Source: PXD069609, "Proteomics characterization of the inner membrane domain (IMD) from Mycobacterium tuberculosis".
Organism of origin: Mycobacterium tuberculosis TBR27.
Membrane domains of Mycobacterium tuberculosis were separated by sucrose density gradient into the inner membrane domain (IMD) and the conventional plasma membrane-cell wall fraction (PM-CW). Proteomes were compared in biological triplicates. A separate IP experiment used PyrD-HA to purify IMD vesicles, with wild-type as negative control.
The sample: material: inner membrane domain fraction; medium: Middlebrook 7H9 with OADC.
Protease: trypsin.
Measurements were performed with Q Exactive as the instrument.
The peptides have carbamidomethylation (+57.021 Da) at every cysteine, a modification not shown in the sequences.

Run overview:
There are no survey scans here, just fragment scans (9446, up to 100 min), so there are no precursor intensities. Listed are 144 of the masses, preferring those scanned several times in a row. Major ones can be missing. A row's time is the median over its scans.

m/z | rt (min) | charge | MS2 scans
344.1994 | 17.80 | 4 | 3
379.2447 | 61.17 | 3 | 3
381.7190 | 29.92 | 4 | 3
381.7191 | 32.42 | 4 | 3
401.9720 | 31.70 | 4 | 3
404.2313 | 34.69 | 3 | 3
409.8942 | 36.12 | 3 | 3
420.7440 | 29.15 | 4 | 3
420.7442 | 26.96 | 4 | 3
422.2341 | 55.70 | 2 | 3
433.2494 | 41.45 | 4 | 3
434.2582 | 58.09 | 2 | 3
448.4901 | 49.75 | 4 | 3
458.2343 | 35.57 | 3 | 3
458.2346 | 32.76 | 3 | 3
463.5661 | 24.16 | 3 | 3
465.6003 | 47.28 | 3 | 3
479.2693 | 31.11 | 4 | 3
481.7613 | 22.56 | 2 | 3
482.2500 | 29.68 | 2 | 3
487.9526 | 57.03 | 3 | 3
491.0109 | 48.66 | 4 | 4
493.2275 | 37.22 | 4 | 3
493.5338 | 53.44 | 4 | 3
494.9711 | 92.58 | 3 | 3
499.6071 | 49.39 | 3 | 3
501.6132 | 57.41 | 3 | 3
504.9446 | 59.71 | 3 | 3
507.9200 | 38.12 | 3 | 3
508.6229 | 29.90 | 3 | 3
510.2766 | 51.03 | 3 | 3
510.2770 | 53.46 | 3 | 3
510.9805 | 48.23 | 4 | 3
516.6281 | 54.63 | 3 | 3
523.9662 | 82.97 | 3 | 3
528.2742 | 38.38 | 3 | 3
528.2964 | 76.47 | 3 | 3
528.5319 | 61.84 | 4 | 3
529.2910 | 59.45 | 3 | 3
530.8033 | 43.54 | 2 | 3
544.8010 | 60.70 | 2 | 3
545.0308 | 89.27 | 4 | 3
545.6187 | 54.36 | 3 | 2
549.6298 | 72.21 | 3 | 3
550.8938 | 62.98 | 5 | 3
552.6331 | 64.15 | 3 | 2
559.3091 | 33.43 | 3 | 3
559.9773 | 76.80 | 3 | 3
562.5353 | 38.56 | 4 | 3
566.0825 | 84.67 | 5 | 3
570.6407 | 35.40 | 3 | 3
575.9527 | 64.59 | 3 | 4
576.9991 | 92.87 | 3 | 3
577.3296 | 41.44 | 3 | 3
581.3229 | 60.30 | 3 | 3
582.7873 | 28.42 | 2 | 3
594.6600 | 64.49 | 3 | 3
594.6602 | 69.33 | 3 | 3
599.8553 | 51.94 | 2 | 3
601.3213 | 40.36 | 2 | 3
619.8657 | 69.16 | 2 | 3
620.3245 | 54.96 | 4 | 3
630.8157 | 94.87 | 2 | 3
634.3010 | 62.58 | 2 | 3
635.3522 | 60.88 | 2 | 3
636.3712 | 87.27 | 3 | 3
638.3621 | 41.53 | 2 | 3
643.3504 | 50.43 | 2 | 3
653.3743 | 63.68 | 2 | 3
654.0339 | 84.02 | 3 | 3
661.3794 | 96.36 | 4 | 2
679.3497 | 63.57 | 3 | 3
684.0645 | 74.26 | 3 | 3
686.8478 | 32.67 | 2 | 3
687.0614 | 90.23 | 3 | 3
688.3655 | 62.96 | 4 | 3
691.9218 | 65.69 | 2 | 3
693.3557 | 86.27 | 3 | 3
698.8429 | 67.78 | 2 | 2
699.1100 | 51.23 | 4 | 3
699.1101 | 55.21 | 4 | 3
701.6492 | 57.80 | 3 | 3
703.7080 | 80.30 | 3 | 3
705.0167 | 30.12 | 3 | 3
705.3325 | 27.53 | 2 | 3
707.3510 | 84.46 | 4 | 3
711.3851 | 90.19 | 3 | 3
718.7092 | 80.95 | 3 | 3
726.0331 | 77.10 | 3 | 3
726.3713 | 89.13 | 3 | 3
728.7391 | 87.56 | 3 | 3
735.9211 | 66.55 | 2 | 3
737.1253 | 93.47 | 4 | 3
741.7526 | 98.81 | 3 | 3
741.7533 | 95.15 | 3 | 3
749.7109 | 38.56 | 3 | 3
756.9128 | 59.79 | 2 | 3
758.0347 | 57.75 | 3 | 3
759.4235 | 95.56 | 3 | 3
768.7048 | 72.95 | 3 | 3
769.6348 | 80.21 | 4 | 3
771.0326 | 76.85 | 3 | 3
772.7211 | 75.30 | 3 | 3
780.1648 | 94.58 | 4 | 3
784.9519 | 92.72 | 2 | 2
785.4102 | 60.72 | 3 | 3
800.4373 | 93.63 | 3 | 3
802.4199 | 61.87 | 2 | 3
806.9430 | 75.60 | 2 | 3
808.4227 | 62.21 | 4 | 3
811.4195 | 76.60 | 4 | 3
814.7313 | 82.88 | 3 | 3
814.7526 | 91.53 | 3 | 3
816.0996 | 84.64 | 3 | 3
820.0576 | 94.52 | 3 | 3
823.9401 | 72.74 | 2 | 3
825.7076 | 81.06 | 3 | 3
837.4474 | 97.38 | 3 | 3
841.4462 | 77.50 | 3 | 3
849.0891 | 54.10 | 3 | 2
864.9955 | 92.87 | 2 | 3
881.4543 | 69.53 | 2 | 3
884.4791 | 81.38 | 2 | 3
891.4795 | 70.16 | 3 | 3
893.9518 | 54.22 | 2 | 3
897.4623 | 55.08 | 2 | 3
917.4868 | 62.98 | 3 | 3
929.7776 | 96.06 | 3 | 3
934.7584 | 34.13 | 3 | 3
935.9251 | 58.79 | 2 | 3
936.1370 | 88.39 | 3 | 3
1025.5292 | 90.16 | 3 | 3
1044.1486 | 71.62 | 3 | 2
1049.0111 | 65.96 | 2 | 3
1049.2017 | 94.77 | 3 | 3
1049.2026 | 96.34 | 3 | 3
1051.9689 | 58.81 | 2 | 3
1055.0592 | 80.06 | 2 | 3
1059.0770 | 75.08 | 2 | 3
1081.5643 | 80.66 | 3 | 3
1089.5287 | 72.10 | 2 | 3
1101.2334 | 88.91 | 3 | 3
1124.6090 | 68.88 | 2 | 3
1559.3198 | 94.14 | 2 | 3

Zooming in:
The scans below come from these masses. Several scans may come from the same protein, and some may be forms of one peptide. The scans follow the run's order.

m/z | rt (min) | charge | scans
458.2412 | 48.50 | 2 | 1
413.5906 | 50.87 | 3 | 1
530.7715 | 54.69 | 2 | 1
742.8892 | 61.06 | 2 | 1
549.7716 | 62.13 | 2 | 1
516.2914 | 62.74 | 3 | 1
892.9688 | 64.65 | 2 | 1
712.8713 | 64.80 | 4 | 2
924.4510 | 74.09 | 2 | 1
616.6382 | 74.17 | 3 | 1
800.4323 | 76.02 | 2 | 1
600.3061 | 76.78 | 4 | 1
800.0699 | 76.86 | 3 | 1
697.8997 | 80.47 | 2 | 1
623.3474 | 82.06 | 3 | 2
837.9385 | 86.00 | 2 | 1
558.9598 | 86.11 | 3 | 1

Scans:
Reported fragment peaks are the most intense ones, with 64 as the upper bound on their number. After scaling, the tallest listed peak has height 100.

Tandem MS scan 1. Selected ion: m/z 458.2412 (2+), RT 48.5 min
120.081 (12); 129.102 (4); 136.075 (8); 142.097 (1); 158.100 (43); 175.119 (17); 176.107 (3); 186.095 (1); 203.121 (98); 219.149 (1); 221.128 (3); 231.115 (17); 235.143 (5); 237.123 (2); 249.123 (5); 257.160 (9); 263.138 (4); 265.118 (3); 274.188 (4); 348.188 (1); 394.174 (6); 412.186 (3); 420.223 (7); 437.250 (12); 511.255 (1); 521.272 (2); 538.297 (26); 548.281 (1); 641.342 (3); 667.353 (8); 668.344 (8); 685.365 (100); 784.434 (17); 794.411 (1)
Best candidate: MVFTYVR
How sure: confident
Fragment assignments: 120.081 = Imm-F; 136.075 = Imm-Y; 175.119 = y1; 203.121 = a2; 221.128 = internal-FT-28; 231.115 = b2; 235.143 = internal-YV-28; 237.123 = internal-TY-28; 249.123 = internal-FT; 257.160 = y2-17; 263.138 = internal-YV; 265.118 = internal-TY; 274.188 = y2; 348.188 = internal-VFT; 394.174 = internal-FTY-18; 412.186 = internal-FTY; 420.223 = y3-17; 437.250 = y3; 511.255 = internal-VFTY; 521.272 = y4-17; 538.297 = y4; 667.353 = y5-18; 668.344 = y5-17; 685.365 = y5; 784.434 = y6

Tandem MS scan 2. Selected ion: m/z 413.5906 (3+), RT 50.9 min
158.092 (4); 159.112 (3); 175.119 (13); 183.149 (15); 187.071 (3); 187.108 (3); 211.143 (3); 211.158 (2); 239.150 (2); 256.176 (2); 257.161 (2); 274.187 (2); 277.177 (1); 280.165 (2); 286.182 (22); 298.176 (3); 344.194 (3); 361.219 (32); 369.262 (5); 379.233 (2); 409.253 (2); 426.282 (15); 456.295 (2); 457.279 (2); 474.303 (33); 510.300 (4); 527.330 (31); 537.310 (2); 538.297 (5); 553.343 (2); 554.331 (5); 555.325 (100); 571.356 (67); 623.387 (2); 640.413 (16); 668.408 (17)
Best candidate: RVLGELPLSVR
How sure: confident
Fragment assignments: 158.092 = y1-17; 159.112 = internal-SV-28; 175.119 = y1; 183.149 = internal-LP-28; 187.071 = internal-GE; 187.108 = internal-SV; 211.143 = internal-LP; 239.150 = b2-17; 256.176 = b2; 257.161 = y2-17; 274.187 = y2; 277.177 = y5-18^2+; 280.165 = internal-PLS-18; 286.182 = y5^2+; 298.176 = internal-PLS; 344.194 = y3-17; 361.219 = y3; 369.262 = b3; 409.253 = b4-17; 426.282 = b4; 456.295 = y4-18; 457.279 = y4-17; 474.303 = y4; 527.330 = a5; 537.310 = b5-18; 538.297 = b5-17; 553.343 = y5-18; 554.331 = y5-17; 555.325 = b5; 571.356 = y5; 640.413 = a6; 668.408 = b6

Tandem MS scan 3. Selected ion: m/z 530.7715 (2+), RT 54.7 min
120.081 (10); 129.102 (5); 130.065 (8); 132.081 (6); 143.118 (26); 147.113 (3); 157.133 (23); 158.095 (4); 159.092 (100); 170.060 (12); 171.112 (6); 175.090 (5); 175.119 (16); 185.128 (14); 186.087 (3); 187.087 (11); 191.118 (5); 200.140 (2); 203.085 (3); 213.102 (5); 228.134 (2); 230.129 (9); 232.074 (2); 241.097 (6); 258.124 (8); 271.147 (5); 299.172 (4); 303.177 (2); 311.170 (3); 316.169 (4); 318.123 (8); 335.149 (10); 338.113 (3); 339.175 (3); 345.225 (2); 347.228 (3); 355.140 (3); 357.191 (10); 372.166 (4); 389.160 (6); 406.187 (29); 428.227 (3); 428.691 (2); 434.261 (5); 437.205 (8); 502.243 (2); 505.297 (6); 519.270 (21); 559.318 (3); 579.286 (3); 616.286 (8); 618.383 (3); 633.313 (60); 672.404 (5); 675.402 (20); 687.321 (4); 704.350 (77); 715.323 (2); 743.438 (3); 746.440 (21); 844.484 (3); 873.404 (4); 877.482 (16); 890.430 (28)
Best candidate: GLWANLACR
How sure: confident
Fragment assignments: 143.118 = a2; 157.133 = internal-LA-28; 158.095 = y1-17; 159.092 = Imm-W; 171.112 = b2; 175.119 = y1; 185.128 = internal-LA; 186.087 = internal-AN; 200.140 = internal-NL-28; 228.134 = internal-NL; 230.129 = internal-WA-28; 232.074 = internal-AC; 258.124 = internal-WA; 299.172 = internal-ANL; 318.123 = y2-17; 335.149 = y2; 357.191 = b3; 372.166 = internal-WAN; 389.160 = y3-17; 406.187 = y3; 428.227 = b4; 437.205 = y7-17^2+; 519.270 = y4; 616.286 = y5-17; 633.313 = y5; 687.321 = y6-17; 704.350 = y6; 873.404 = y7-17; 890.430 = y7

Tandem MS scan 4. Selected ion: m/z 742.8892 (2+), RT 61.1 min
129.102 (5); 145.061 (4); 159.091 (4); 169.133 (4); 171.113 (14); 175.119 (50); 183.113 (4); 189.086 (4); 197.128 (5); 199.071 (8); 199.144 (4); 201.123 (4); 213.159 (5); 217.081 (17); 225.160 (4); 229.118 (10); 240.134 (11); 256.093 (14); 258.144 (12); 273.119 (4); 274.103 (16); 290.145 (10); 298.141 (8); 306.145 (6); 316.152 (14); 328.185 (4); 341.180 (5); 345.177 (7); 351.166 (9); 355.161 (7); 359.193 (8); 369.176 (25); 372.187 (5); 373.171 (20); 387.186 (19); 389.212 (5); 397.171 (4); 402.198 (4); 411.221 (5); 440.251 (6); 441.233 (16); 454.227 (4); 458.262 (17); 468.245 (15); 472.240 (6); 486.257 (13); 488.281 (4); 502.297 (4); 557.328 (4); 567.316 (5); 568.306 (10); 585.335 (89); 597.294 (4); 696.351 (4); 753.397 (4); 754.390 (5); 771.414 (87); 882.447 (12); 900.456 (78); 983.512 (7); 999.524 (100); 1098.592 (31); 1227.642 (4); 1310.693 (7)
Best candidate: LGSEVVEWPVVDR
How sure: confident
Fragment assignments: 145.061 = internal-GS; 159.091 = Imm-W; 169.133 = internal-PV-28; 171.113 = b2; 175.119 = y1; 189.086 = internal-SE-28; 197.128 = internal-PV; 199.071 = internal-SE-18; 199.144 = internal-VV; 201.123 = internal-EV-28; 217.081 = internal-SE; 229.118 = internal-EV; 240.134 = b3-18; 256.093 = internal-GSE-18; 258.144 = b3; 273.119 = y2-17; 274.103 = internal-GSE; 290.145 = y2; 298.141 = internal-SEV-18; 316.152 = internal-SEV; 328.185 = internal-EVV; 359.193 = a4; 369.176 = b4-18; 372.187 = y3-17; 373.171 = internal-GSEV; 387.186 = b4; 389.212 = y3; 411.221 = internal-PVVD; 458.262 = a5; 468.245 = b5-18; 486.257 = b5; 488.281 = y4; 567.316 = b6-18; 568.306 = y5-17; 696.351 = b7-18; 753.397 = y6-18; 754.390 = y6-17; 771.414 = y6; 999.524 = y8; 1098.592 = y9; 1227.642 = y10

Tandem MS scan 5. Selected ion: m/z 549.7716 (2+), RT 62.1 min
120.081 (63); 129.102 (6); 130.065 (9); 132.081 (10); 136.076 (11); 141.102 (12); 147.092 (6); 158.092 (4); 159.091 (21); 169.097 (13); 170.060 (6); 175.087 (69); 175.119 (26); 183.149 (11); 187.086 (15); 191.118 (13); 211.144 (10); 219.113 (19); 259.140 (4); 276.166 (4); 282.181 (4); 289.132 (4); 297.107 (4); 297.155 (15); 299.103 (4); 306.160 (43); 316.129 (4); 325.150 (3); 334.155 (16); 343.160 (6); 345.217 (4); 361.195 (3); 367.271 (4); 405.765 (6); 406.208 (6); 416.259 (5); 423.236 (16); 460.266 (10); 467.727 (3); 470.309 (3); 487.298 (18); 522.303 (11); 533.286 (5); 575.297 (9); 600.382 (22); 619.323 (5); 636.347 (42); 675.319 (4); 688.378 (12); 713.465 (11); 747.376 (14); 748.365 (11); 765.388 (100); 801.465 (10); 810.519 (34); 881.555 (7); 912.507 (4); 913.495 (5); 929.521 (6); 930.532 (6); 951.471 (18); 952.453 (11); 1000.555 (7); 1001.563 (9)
Best candidate: FWENVFTR
How sure: confident
Fragment assignments: 120.081 = Imm-F; 158.092 = y1-17; 159.091 = Imm-W; 175.119 = y1; 259.140 = y2-17; 276.166 = y2; 306.160 = a2; 316.129 = internal-WE; 325.150 = internal-ENV-18; 334.155 = b2; 343.160 = internal-ENV; 406.208 = y3-17; 423.236 = y3; 467.727 = y7-17^2+; 522.303 = y4; 619.323 = y5-17; 636.347 = y5; 747.376 = y6-18; 748.365 = y6-17; 765.388 = y6; 951.471 = y7
Likely co-fragmented peptide: FAAPLIAAGLR, charge 2, m/z 550.34; its peaks: 219.113 = b2; 416.259 = y4; 487.298 = y5; 600.382 = y6; 713.465 = y7; 810.519 = y8; 881.555 = y9

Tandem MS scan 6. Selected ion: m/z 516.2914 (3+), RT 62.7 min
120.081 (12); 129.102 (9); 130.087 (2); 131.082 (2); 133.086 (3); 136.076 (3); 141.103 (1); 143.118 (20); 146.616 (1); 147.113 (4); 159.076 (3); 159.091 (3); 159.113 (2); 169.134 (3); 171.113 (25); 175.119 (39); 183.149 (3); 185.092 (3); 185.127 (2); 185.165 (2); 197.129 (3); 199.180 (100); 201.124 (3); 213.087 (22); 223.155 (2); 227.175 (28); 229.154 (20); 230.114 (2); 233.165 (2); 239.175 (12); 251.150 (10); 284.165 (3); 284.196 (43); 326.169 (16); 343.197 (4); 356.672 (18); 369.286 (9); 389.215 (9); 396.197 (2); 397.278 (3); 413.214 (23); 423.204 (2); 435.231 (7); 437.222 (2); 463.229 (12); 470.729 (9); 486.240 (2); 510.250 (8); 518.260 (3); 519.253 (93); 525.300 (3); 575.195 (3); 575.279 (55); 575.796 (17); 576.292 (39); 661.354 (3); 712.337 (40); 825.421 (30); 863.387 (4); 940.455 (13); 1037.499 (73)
Best candidate: ILGLLPDLHGEVDR
How sure: confident
Fragment assignments: 143.118 = internal-LG-28; 171.113 = internal-LG; 175.119 = y1; 185.092 = internal-PD-28; 199.180 = a2; 213.087 = internal-PD; 223.155 = internal-LH-28; 227.175 = b2; 251.150 = internal-LH; 284.196 = b3; 326.169 = internal-LPD; 356.672 = y6^2+; 369.286 = a4; 389.215 = y3; 397.278 = b4; 413.214 = y7^2+; 423.204 = internal-DLHG; 463.229 = internal-PDLH; 470.729 = y8^2+; 510.250 = y9-18^2+; 518.260 = y4; 519.253 = y9^2+; 575.279 = y5; 575.796 = y10^2+; 576.292 = y5 isotope; 712.337 = y6; 825.421 = y7; 940.455 = y8; 1037.499 = y9

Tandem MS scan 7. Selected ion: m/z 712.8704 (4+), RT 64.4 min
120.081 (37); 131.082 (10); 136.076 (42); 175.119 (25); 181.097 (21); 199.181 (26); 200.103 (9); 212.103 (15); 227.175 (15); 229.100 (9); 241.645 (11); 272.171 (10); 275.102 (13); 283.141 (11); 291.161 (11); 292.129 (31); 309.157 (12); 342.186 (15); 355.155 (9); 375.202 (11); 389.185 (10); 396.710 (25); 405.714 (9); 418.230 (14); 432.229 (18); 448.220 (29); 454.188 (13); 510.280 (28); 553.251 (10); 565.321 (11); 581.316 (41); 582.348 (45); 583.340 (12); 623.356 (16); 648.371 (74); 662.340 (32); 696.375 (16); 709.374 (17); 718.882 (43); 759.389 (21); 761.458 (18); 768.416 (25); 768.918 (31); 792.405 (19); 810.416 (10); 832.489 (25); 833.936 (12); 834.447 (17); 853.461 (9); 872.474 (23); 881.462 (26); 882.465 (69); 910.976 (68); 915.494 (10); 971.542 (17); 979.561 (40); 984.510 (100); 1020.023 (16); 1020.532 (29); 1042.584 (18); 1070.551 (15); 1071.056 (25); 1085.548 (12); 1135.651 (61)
Best candidate: ARNPAAQTAFGPMVLAAVEQNEPPGRR
How sure: confident
Fragment assignments: 120.081 = Imm-F; 175.119 = y1; 200.103 = internal-AQ; 212.103 = internal-NP; 229.100 = internal-PM; 283.141 = internal-NPA; 291.161 = b6^2+; 342.186 = b3; 396.710 = b8-18^2+; 405.714 = b8^2+; 432.229 = b9-18^2+; 448.220 = internal-QTAF; 510.280 = b5; 565.321 = y5-17; 581.316 = b6; 582.348 = y5; 662.340 = y12^2+; 709.374 = b7; 718.882 = y13^2+; 768.416 = y14^2+; 768.918 = y14^2+ isotope; 792.405 = b8-18; 810.416 = b8; 833.936 = y15^2+; 834.447 = b17^2+; 853.461 = a9; 881.462 = b9; 882.465 = y16^2+; 910.976 = y17^2+; 984.510 = y18^2+; 1020.023 = y19^2+; 1020.532 = y19^2+ isotope; 1070.551 = y20^2+; 1071.056 = y20^2+ isotope; 1085.548 = b11

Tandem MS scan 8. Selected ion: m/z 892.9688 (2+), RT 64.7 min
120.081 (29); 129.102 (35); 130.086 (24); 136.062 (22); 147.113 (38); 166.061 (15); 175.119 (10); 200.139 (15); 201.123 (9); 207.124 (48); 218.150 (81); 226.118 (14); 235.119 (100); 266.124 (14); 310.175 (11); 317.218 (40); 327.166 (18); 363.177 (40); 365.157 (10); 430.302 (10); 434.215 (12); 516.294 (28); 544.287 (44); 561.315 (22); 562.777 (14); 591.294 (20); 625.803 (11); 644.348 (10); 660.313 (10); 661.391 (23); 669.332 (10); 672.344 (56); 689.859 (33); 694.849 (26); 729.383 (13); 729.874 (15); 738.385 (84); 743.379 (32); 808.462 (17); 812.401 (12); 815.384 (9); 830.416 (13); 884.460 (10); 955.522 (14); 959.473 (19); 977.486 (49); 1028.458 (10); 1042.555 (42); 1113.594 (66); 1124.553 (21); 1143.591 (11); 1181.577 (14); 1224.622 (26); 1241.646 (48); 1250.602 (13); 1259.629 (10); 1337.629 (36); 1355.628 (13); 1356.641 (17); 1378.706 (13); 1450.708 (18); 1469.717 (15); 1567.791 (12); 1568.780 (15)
Best candidate: (-17.03)-QVVPHQASFFGSSLVAK
How sure: confident
Fragment assignments: 120.081 = Imm-F; 129.102 = y1-18; 130.086 = y1-17; 147.113 = y1; 200.139 = y2-18; 201.123 = y2-17; 207.124 = internal-PH-28; 218.150 = y2; 235.119 = internal-PH; 266.124 = internal-HQ; 310.175 = b3; 317.218 = y3; 363.177 = internal-PHQ; 430.302 = y4; 434.215 = internal-PHQA; 516.294 = a5; 544.287 = b5; 562.777 = b10^2+; 591.294 = b11^2+; 625.803 = b12-18^2+; 644.348 = a6; 661.391 = y7; 672.344 = b6; 689.859 = y13^2+; 729.383 = y14-18^2+; 729.874 = y14-17^2+; 738.385 = y14^2+; 743.379 = b7; 808.462 = y8; 812.401 = b8-18; 830.416 = b8; 884.460 = precursor-17^2+; 955.522 = y9; 959.473 = b9-18; 977.486 = b9; 1042.555 = y10; 1113.594 = y11; 1124.553 = b10; 1181.577 = b11; 1224.622 = y12-17; 1241.646 = y12; 1250.602 = b12-18; 1337.629 = b13-18; 1355.628 = b13; 1356.641 = b13 isotope; 1378.706 = y13; 1450.708 = b14-18; 1567.791 = b15; 1568.780 = b15 isotope

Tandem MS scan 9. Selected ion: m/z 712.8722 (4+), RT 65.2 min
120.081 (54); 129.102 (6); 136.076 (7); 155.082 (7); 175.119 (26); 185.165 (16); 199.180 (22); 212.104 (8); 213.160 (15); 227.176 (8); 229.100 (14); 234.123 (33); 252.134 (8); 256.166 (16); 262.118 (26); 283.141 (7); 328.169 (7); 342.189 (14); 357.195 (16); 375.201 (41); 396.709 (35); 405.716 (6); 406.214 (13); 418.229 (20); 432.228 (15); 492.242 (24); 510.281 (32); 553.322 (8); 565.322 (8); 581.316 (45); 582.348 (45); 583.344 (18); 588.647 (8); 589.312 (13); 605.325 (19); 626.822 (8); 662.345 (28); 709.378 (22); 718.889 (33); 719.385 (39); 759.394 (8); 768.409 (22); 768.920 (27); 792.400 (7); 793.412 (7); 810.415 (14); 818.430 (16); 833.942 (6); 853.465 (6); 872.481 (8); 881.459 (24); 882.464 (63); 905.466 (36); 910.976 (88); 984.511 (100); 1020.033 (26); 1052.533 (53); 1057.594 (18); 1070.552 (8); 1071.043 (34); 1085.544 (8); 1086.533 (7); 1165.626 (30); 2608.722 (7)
Same precursor as scan 7. Recurring here: that scan's y13^2+, y14^2+, y15^2+, y16^2+, y17^2+, y18^2+, y19^2+ and y20^2+.
Best candidate: ARNPAAQTAFGPMVLAAVEQNEPPGRR
How sure: confident
Fragment assignments: 120.081 = Imm-F; 155.082 = internal-GP; 175.119 = y1; 185.165 = internal-VL-28; 212.104 = internal-NP; 213.160 = internal-VL; 229.100 = internal-PM; 252.134 = internal-PPG; 256.166 = internal-LAA; 283.141 = internal-NPA; 328.169 = internal-PMV; 342.189 = b3; 396.709 = b8-18^2+; 405.716 = b8^2+; 432.228 = b9-18^2+; 510.281 = b5; 553.322 = a6; 565.322 = y5-17; 581.316 = b6; 582.348 = y5; 583.344 = y5 isotope; 588.647 = y16^3+; 626.822 = y11^2+; 662.345 = y12^2+; 709.378 = b7; 718.889 = y13^2+; 719.385 = y13^2+ isotope; 768.409 = y14^2+; 768.920 = y14^2+ isotope; 792.400 = b8-18; 810.415 = b8; 833.942 = y15^2+; 853.465 = a9; 881.459 = b9; 882.464 = y16^2+; 910.976 = y17^2+; 984.511 = y18^2+; 1020.033 = y19^2+; 1070.552 = y20^2+; 1085.544 = b11; 1086.533 = b11 isotope

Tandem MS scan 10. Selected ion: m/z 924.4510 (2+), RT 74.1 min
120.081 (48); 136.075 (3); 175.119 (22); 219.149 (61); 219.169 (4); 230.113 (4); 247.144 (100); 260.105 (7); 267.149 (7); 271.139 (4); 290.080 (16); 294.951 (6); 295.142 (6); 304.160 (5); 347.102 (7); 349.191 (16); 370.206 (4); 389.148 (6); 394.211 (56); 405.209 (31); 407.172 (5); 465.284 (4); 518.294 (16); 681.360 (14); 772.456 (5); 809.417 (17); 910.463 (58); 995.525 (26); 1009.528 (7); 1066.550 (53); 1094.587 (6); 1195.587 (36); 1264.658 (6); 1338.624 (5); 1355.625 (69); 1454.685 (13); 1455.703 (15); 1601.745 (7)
Best candidate: VFFVCEGVTQYLTER
How sure: confident
Fragment assignments: 120.081 = Imm-F; 136.075 = Imm-Y; 175.119 = y1; 219.149 = a2; 230.113 = internal-TQ; 247.144 = b2; 260.105 = internal-VC; 267.149 = internal-FF-28; 290.080 = internal-CE; 295.142 = internal-FF; 304.160 = y2; 347.102 = internal-CEG; 389.148 = internal-VCE; 394.211 = b3; 405.209 = y3; 407.172 = internal-FVC; 518.294 = y4; 681.360 = y5; 809.417 = y6; 910.463 = y7; 1009.528 = y8; 1066.550 = y9; 1195.587 = y10; 1355.625 = y11; 1454.685 = y12; 1455.703 = y12 isotope; 1601.745 = y13

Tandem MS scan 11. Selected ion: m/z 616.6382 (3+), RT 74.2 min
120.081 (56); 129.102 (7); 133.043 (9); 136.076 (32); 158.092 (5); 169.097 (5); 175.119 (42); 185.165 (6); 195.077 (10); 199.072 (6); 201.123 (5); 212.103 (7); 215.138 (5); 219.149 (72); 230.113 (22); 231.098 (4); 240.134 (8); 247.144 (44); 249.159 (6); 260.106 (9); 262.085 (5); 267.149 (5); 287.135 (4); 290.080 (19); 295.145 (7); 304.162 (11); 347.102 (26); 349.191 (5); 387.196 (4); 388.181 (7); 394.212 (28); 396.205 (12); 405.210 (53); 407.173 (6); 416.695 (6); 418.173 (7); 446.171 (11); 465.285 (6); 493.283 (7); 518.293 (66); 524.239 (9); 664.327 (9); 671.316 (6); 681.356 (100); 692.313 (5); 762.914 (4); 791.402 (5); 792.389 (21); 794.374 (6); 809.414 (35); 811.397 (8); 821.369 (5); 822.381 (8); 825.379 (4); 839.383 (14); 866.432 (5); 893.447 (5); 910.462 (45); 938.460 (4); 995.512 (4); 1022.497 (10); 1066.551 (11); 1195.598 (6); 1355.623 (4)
The same neutral mass as scan 10, at another charge and at about the same time. Recurring here: that scan's y3, y4, y5, y6, y7, y9, y10 and y11.
Best candidate: VFFVCEGVTQYLTER
How sure: confident
Fragment assignments: 120.081 = Imm-F; 133.043 = Imm-C(cam); 136.076 = Imm-Y; 158.092 = y1-17; 175.119 = y1; 201.123 = internal-VT; 212.103 = internal-TQ-18; 215.138 = internal-LT; 219.149 = a2; 230.113 = internal-TQ; 231.098 = internal-TE; 247.144 = b2; 260.106 = internal-VC; 262.085 = internal-CE-28; 267.149 = internal-FF-28; 287.135 = y2-17; 290.080 = internal-CE; 295.145 = internal-FF; 304.162 = y2; 347.102 = internal-CEG; 387.196 = y3-18; 388.181 = y3-17; 394.212 = b3; 396.205 = y6-18^2+; 405.210 = y3; 407.173 = internal-FVC; 446.171 = internal-VCEG; 465.285 = a4; 493.283 = b4; 518.293 = y4; 664.327 = y5-17; 681.356 = y5; 791.402 = y6-18; 792.389 = y6-17; 809.414 = y6; 821.369 = b7-18; 839.383 = b7; 910.462 = y7; 1066.551 = y9; 1195.598 = y10; 1355.623 = y11

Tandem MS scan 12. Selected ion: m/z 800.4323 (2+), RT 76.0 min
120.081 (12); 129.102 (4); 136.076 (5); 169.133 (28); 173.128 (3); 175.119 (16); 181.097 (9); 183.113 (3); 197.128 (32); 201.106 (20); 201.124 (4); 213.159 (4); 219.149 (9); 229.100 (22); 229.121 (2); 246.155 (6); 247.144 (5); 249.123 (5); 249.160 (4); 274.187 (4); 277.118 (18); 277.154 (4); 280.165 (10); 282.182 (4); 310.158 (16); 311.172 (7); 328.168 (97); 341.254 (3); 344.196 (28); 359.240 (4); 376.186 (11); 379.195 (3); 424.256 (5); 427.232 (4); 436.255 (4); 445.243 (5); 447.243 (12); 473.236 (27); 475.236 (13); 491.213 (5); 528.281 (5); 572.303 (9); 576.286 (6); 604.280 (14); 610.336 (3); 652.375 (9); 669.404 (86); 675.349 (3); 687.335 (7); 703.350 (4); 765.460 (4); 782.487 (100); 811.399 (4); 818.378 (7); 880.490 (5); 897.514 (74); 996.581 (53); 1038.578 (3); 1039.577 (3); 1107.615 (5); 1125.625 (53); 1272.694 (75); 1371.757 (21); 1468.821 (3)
Best candidate: MPVFEVDLPVNIAR
How sure: confident
Fragment assignments: 120.081 = Imm-F; 169.133 = internal-PV-28; 175.119 = y1; 197.128 = internal-PV; 201.106 = a2; 201.124 = internal-EV-28; 219.149 = internal-VF-28; 229.100 = b2; 229.121 = internal-EV; 246.155 = y2; 247.144 = internal-VF; 249.123 = internal-FE-28; 277.118 = internal-FE; 310.158 = b3-18; 311.172 = internal-PVN; 328.168 = b3; 344.196 = internal-PVF; 359.240 = y3; 376.186 = internal-VFE; 424.256 = internal-LPVN; 447.243 = a4; 473.236 = internal-PVFE; 475.236 = b4; 491.213 = internal-FEVD; 572.303 = internal-PVFEV; 576.286 = a5; 604.280 = b5; 652.375 = y6-17; 669.404 = y6; 675.349 = a6; 687.335 = internal-PVFEVD; 703.350 = b6; 765.460 = y7-17; 782.487 = y7; 818.378 = b7; 880.490 = y8-17; 897.514 = y8; 996.581 = y9; 1107.615 = y10-18; 1125.625 = y10; 1272.694 = y11; 1371.757 = y12; 1468.821 = y13

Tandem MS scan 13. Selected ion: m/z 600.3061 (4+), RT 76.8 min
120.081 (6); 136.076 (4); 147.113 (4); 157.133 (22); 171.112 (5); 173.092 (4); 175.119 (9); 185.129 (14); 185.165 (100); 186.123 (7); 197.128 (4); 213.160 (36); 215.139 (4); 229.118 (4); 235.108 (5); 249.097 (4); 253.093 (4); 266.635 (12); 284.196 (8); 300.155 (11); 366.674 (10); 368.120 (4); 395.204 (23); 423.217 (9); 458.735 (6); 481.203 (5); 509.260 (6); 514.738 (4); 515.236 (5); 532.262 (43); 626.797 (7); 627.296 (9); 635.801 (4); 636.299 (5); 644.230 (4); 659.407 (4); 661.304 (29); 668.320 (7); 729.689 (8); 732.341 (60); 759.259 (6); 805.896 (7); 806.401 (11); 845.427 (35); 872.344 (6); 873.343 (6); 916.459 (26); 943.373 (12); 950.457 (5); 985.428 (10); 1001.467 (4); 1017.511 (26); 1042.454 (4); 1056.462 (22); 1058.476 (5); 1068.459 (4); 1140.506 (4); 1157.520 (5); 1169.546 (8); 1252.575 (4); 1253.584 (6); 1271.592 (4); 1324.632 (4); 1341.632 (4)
Best candidate: LVALDFEHDDLLTALAEHGYR
How sure: confident
Fragment assignments: 120.081 = Imm-F; 136.076 = Imm-Y; 157.133 = internal-AL-28; 171.112 = internal-VA; 173.092 = internal-TA; 175.119 = y1; 185.129 = internal-AL; 185.165 = a2; 197.128 = internal-LT-18; 213.160 = b2; 215.139 = internal-LT; 229.118 = internal-LD; 253.093 = internal-HD; 266.635 = y4^2+; 284.196 = b3; 300.155 = internal-ALD; 366.674 = y6^2+; 368.120 = internal-HDD; 395.204 = y3; 423.217 = y7^2+; 458.735 = y8^2+; 481.203 = internal-HDDL; 509.260 = y9^2+; 515.236 = y4-17; 532.262 = y4; 661.304 = y5; 732.341 = y6; 805.896 = y14^2+; 806.401 = y14^2+ isotope; 845.427 = y7; 916.459 = y8; 1001.467 = y17^2+; 1017.511 = y9

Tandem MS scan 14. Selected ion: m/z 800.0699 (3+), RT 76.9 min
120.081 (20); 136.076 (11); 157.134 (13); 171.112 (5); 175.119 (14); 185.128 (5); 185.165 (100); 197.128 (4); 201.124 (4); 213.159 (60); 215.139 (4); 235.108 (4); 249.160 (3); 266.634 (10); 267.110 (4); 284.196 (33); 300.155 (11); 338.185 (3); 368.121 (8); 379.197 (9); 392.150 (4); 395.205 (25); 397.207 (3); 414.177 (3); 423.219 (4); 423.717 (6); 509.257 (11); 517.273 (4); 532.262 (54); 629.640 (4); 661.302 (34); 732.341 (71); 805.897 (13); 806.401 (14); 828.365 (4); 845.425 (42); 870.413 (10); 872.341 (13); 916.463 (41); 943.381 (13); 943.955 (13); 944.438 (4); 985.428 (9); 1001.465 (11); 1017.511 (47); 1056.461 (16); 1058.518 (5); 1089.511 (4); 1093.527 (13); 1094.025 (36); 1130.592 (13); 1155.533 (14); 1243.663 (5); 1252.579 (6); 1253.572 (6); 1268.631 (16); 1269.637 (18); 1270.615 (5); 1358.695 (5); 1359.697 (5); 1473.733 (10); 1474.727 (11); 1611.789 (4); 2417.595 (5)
Same neutral mass as scan 13, in a different charge state and at about the same time. Shared peaks include scan 13's y6, y7, y7^2+, y8, y9, y9^2+, y14^2+ and y17^2+.
Best candidate: LVALDFEHDDLLTALAEHGYR
How sure: confident
Fragment assignments: 120.081 = Imm-F; 136.076 = Imm-Y; 157.134 = internal-AL-28; 171.112 = internal-VA; 175.119 = y1; 185.128 = internal-AL; 185.165 = a2; 197.128 = internal-LT-18; 213.159 = b2; 215.139 = internal-LT; 266.634 = y4^2+; 267.110 = internal-EH; 284.196 = b3; 300.155 = internal-ALD; 338.185 = y2; 368.121 = internal-HDD; 392.150 = internal-DFE; 395.205 = y3; 414.177 = internal-FEH; 423.219 = y7^2+; 509.257 = y9^2+; 532.262 = y4; 661.302 = y5; 732.341 = y6; 805.897 = y14^2+; 806.401 = y14^2+ isotope; 845.425 = y7; 870.413 = y15^2+; 916.463 = y8; 943.955 = y16^2+; 1001.465 = y17^2+; 1017.511 = y9; 1093.527 = y19^2+; 1130.592 = y10; 1155.533 = b10; 1358.695 = y12; 1359.697 = y12 isotope; 1473.733 = y13; 1474.727 = y13 isotope

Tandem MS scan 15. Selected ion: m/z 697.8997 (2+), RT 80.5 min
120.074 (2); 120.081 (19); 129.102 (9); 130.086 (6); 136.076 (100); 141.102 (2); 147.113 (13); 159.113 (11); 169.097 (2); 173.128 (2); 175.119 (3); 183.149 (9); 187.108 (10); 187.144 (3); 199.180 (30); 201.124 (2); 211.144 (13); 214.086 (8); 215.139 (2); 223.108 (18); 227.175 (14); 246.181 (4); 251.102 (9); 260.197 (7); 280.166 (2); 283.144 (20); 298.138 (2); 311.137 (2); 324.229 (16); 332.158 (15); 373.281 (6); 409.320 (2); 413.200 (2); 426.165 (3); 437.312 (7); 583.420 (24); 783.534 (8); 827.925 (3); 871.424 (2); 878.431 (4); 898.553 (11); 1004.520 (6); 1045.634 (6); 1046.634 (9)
Best candidate: VSYFDSLPLLIK
How sure: confident
Fragment assignments: 120.081 = Imm-F; 129.102 = y1-18; 130.086 = y1-17; 136.076 = Imm-Y; 147.113 = y1; 159.113 = a2; 169.097 = b2-18; 173.128 = internal-SL-28; 183.149 = internal-LP-28; 187.108 = b2; 199.180 = internal-LL-28; 201.124 = internal-SL; 211.144 = internal-LP; 223.108 = internal-SY-28; 227.175 = internal-LL; 251.102 = internal-SY; 260.197 = y2; 283.144 = internal-YF-28; 311.137 = internal-YF; 324.229 = internal-LPL; 332.158 = b3-18; 373.281 = y3; 413.200 = internal-DSLP; 426.165 = internal-YFD; 437.312 = internal-LPLL; 583.420 = y5; 783.534 = y7; 898.553 = y8; 1045.634 = y9

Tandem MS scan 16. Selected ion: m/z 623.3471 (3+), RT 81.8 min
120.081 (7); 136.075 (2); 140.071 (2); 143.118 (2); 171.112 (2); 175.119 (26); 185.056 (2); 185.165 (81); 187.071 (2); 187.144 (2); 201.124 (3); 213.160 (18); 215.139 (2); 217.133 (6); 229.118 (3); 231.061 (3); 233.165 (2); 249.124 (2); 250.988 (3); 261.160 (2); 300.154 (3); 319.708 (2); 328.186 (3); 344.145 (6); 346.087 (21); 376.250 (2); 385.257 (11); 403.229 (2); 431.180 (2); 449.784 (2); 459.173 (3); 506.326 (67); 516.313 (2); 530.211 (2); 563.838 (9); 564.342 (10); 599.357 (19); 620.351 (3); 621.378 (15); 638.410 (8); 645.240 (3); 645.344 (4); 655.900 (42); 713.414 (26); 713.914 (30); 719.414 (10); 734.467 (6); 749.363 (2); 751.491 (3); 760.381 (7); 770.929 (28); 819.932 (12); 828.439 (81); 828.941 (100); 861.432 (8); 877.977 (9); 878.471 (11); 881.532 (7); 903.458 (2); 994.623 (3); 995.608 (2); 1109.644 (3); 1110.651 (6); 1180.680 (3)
Best candidate: LVDDDLADLFLPRPLR
How sure: confident
Fragment assignments: 120.081 = Imm-F; 175.119 = y1; 185.165 = a2; 187.071 = internal-AD; 201.124 = internal-DL-28; 213.160 = b2; 229.118 = internal-DL; 231.061 = internal-DD; 233.165 = internal-LF-28; 261.160 = internal-LF; 300.154 = internal-DLA; 319.708 = y5^2+; 328.186 = b3; 344.145 = internal-DDL; 346.087 = internal-DDD; 376.250 = y6^2+; 385.257 = y3; 449.784 = y7^2+; 459.173 = internal-DDDL; 506.326 = y8^2+; 563.838 = y9^2+; 564.342 = y9^2+ isotope; 599.357 = y10^2+; 621.378 = y5-17; 638.410 = y5; 655.900 = y11^2+; 713.414 = y12^2+; 713.914 = y12^2+ isotope; 734.467 = y6-17; 751.491 = y6; 770.929 = y13^2+; 819.932 = y14-17^2+; 828.439 = y14^2+; 828.941 = y14^2+ isotope; 877.977 = y15^2+; 878.471 = y15^2+ isotope; 881.532 = y7-17; 994.623 = y8-17; 1109.644 = y9-17; 1180.680 = y10-17

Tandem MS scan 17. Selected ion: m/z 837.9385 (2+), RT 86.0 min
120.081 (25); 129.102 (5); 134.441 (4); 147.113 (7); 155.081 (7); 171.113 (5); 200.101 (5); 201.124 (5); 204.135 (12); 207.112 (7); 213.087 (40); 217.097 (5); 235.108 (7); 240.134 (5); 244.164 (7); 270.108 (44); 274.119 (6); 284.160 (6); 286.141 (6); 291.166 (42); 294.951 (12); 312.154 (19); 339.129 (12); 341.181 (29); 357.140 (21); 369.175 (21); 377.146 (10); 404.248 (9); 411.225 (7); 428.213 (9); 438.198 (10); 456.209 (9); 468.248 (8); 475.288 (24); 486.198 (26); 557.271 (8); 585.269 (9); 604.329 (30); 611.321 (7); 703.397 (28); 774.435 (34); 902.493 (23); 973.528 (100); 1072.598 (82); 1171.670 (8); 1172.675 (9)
Best candidate: FSGPDVVAQAVEALSGK
How sure: confident
Fragment assignments: 120.081 = Imm-F; 129.102 = y1-18; 147.113 = y1; 155.081 = internal-GP; 171.113 = internal-VA; 200.101 = internal-AQ; 201.124 = internal-LS; 204.135 = y2; 207.112 = a2; 213.087 = internal-PD; 217.097 = b2-18; 235.108 = b2; 270.108 = internal-GPD; 274.119 = b3-18; 291.166 = y3; 312.154 = internal-PDV; 357.140 = internal-SGPD; 369.175 = internal-GPDV; 404.248 = y4; 411.225 = internal-PDVV; 428.213 = internal-QAVE; 475.288 = y5; 486.198 = b5-18; 585.269 = b6-18; 604.329 = y6; 703.397 = y7; 774.435 = y8; 902.493 = y9; 973.528 = y10; 1072.598 = y11; 1171.670 = y12; 1172.675 = y12 isotope

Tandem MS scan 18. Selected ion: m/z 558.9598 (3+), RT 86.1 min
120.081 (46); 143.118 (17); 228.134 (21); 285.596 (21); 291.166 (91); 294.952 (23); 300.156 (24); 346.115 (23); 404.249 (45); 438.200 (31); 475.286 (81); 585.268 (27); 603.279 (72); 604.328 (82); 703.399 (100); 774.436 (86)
Same neutral mass as scan 17, in a different charge state and at about the same time. Shared peaks include scan 17's y3, y4, y5, y6, y7 and y8.
Best candidate: FSGPDVVAQAVEALSGK
How sure: fairly confident
Fragment assignments: 120.081 = Imm-F; 291.166 = y3; 300.156 = internal-AVE; 404.249 = y4; 475.286 = y5; 585.268 = b6-18; 603.279 = b6; 604.328 = y6; 703.399 = y7; 774.436 = y8

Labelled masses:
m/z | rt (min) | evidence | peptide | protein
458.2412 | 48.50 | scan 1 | MVFTYVR | S-adenosyl-L-methionine-dependent methyltransferase (A0A045HDJ9)
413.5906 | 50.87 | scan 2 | RVLGELPLSVR | S-adenosyl-L-methionine-dependent methyltransferase (A0A045HDJ9)
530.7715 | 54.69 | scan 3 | GLWANLACR | S-adenosyl-L-methionine-dependent methyltransferase (A0A045HDJ9)
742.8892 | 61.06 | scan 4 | LGSEVVEWPVVDR | SnoaL-like domain protein (A0A2I7W6K6)
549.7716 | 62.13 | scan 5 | FWENVFTR | Rv1514c
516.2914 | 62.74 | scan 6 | ILGLLPDLHGEVDR | SnoaL-like domain protein (A0A2I7W6K6)
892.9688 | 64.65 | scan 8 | (-17.03)-QVVPHQASFFGSSLVAK | Rv1514c
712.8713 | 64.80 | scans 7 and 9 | ARNPAAQTAFGPMVLAAVEQNEPPGRR | S-adenosyl-L-methionine-dependent methyltransferase (A0A045HDJ9)
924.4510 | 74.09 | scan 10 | VFFVCEGVTQYLTER | S-adenosyl-L-methionine-dependent methyltransferase (A0A045HDJ9)
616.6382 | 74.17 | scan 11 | VFFVCEGVTQYLTER | S-adenosyl-L-methionine-dependent methyltransferase (A0A045HDJ9)
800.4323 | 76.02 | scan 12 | MPVFEVDLPVNIAR | S-adenosyl-L-methionine-dependent methyltransferase (A0A045HDJ9)
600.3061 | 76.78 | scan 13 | LVALDFEHDDLLTALAEHGYR | S-adenosyl-L-methionine-dependent methyltransferase (A0A045HDJ9)
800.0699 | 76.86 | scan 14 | LVALDFEHDDLLTALAEHGYR | S-adenosyl-L-methionine-dependent methyltransferase (A0A045HDJ9)
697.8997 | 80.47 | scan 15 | VSYFDSLPLLIK | SnoaL-like domain protein (A0A2I7W6K6)
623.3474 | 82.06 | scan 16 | LVDDDLADLFLPRPLR | S-adenosyl-L-methionine-dependent methyltransferase (A0A045HDJ9)
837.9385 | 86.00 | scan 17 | FSGPDVVAQAVEALSGK | Rv1514c
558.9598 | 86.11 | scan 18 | FSGPDVVAQAVEALSGK | Rv1514c

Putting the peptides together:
- Scans 1, 2, 3, 7, 9, 10, 11, 12, 13, 14 and 16: 8 peptides of S-adenosyl-L-methionine-dependent methyltransferase (A4S10_02876, A0A045HDJ9). These scans cover residues 2-44, 69-77, 115-128, 135-166, 171-185 and 203-209 of its 296 residues.
- Scans 4, 6 and 15: 3 peptides of SnoaL-like domain protein (CAB90_01624, A0A2I7W6K6). These scans cover residues 56-69, 87-99 and 111-122 of its 141 residues.
- Scans 5, 8, 17 and 18: 3 peptides of Uncharacterized glycosyltransferase Rv1514c (Rv1514c, P9WMX9). These scans cover residues 96-112, 148-164 and 252-259 of its 262 residues.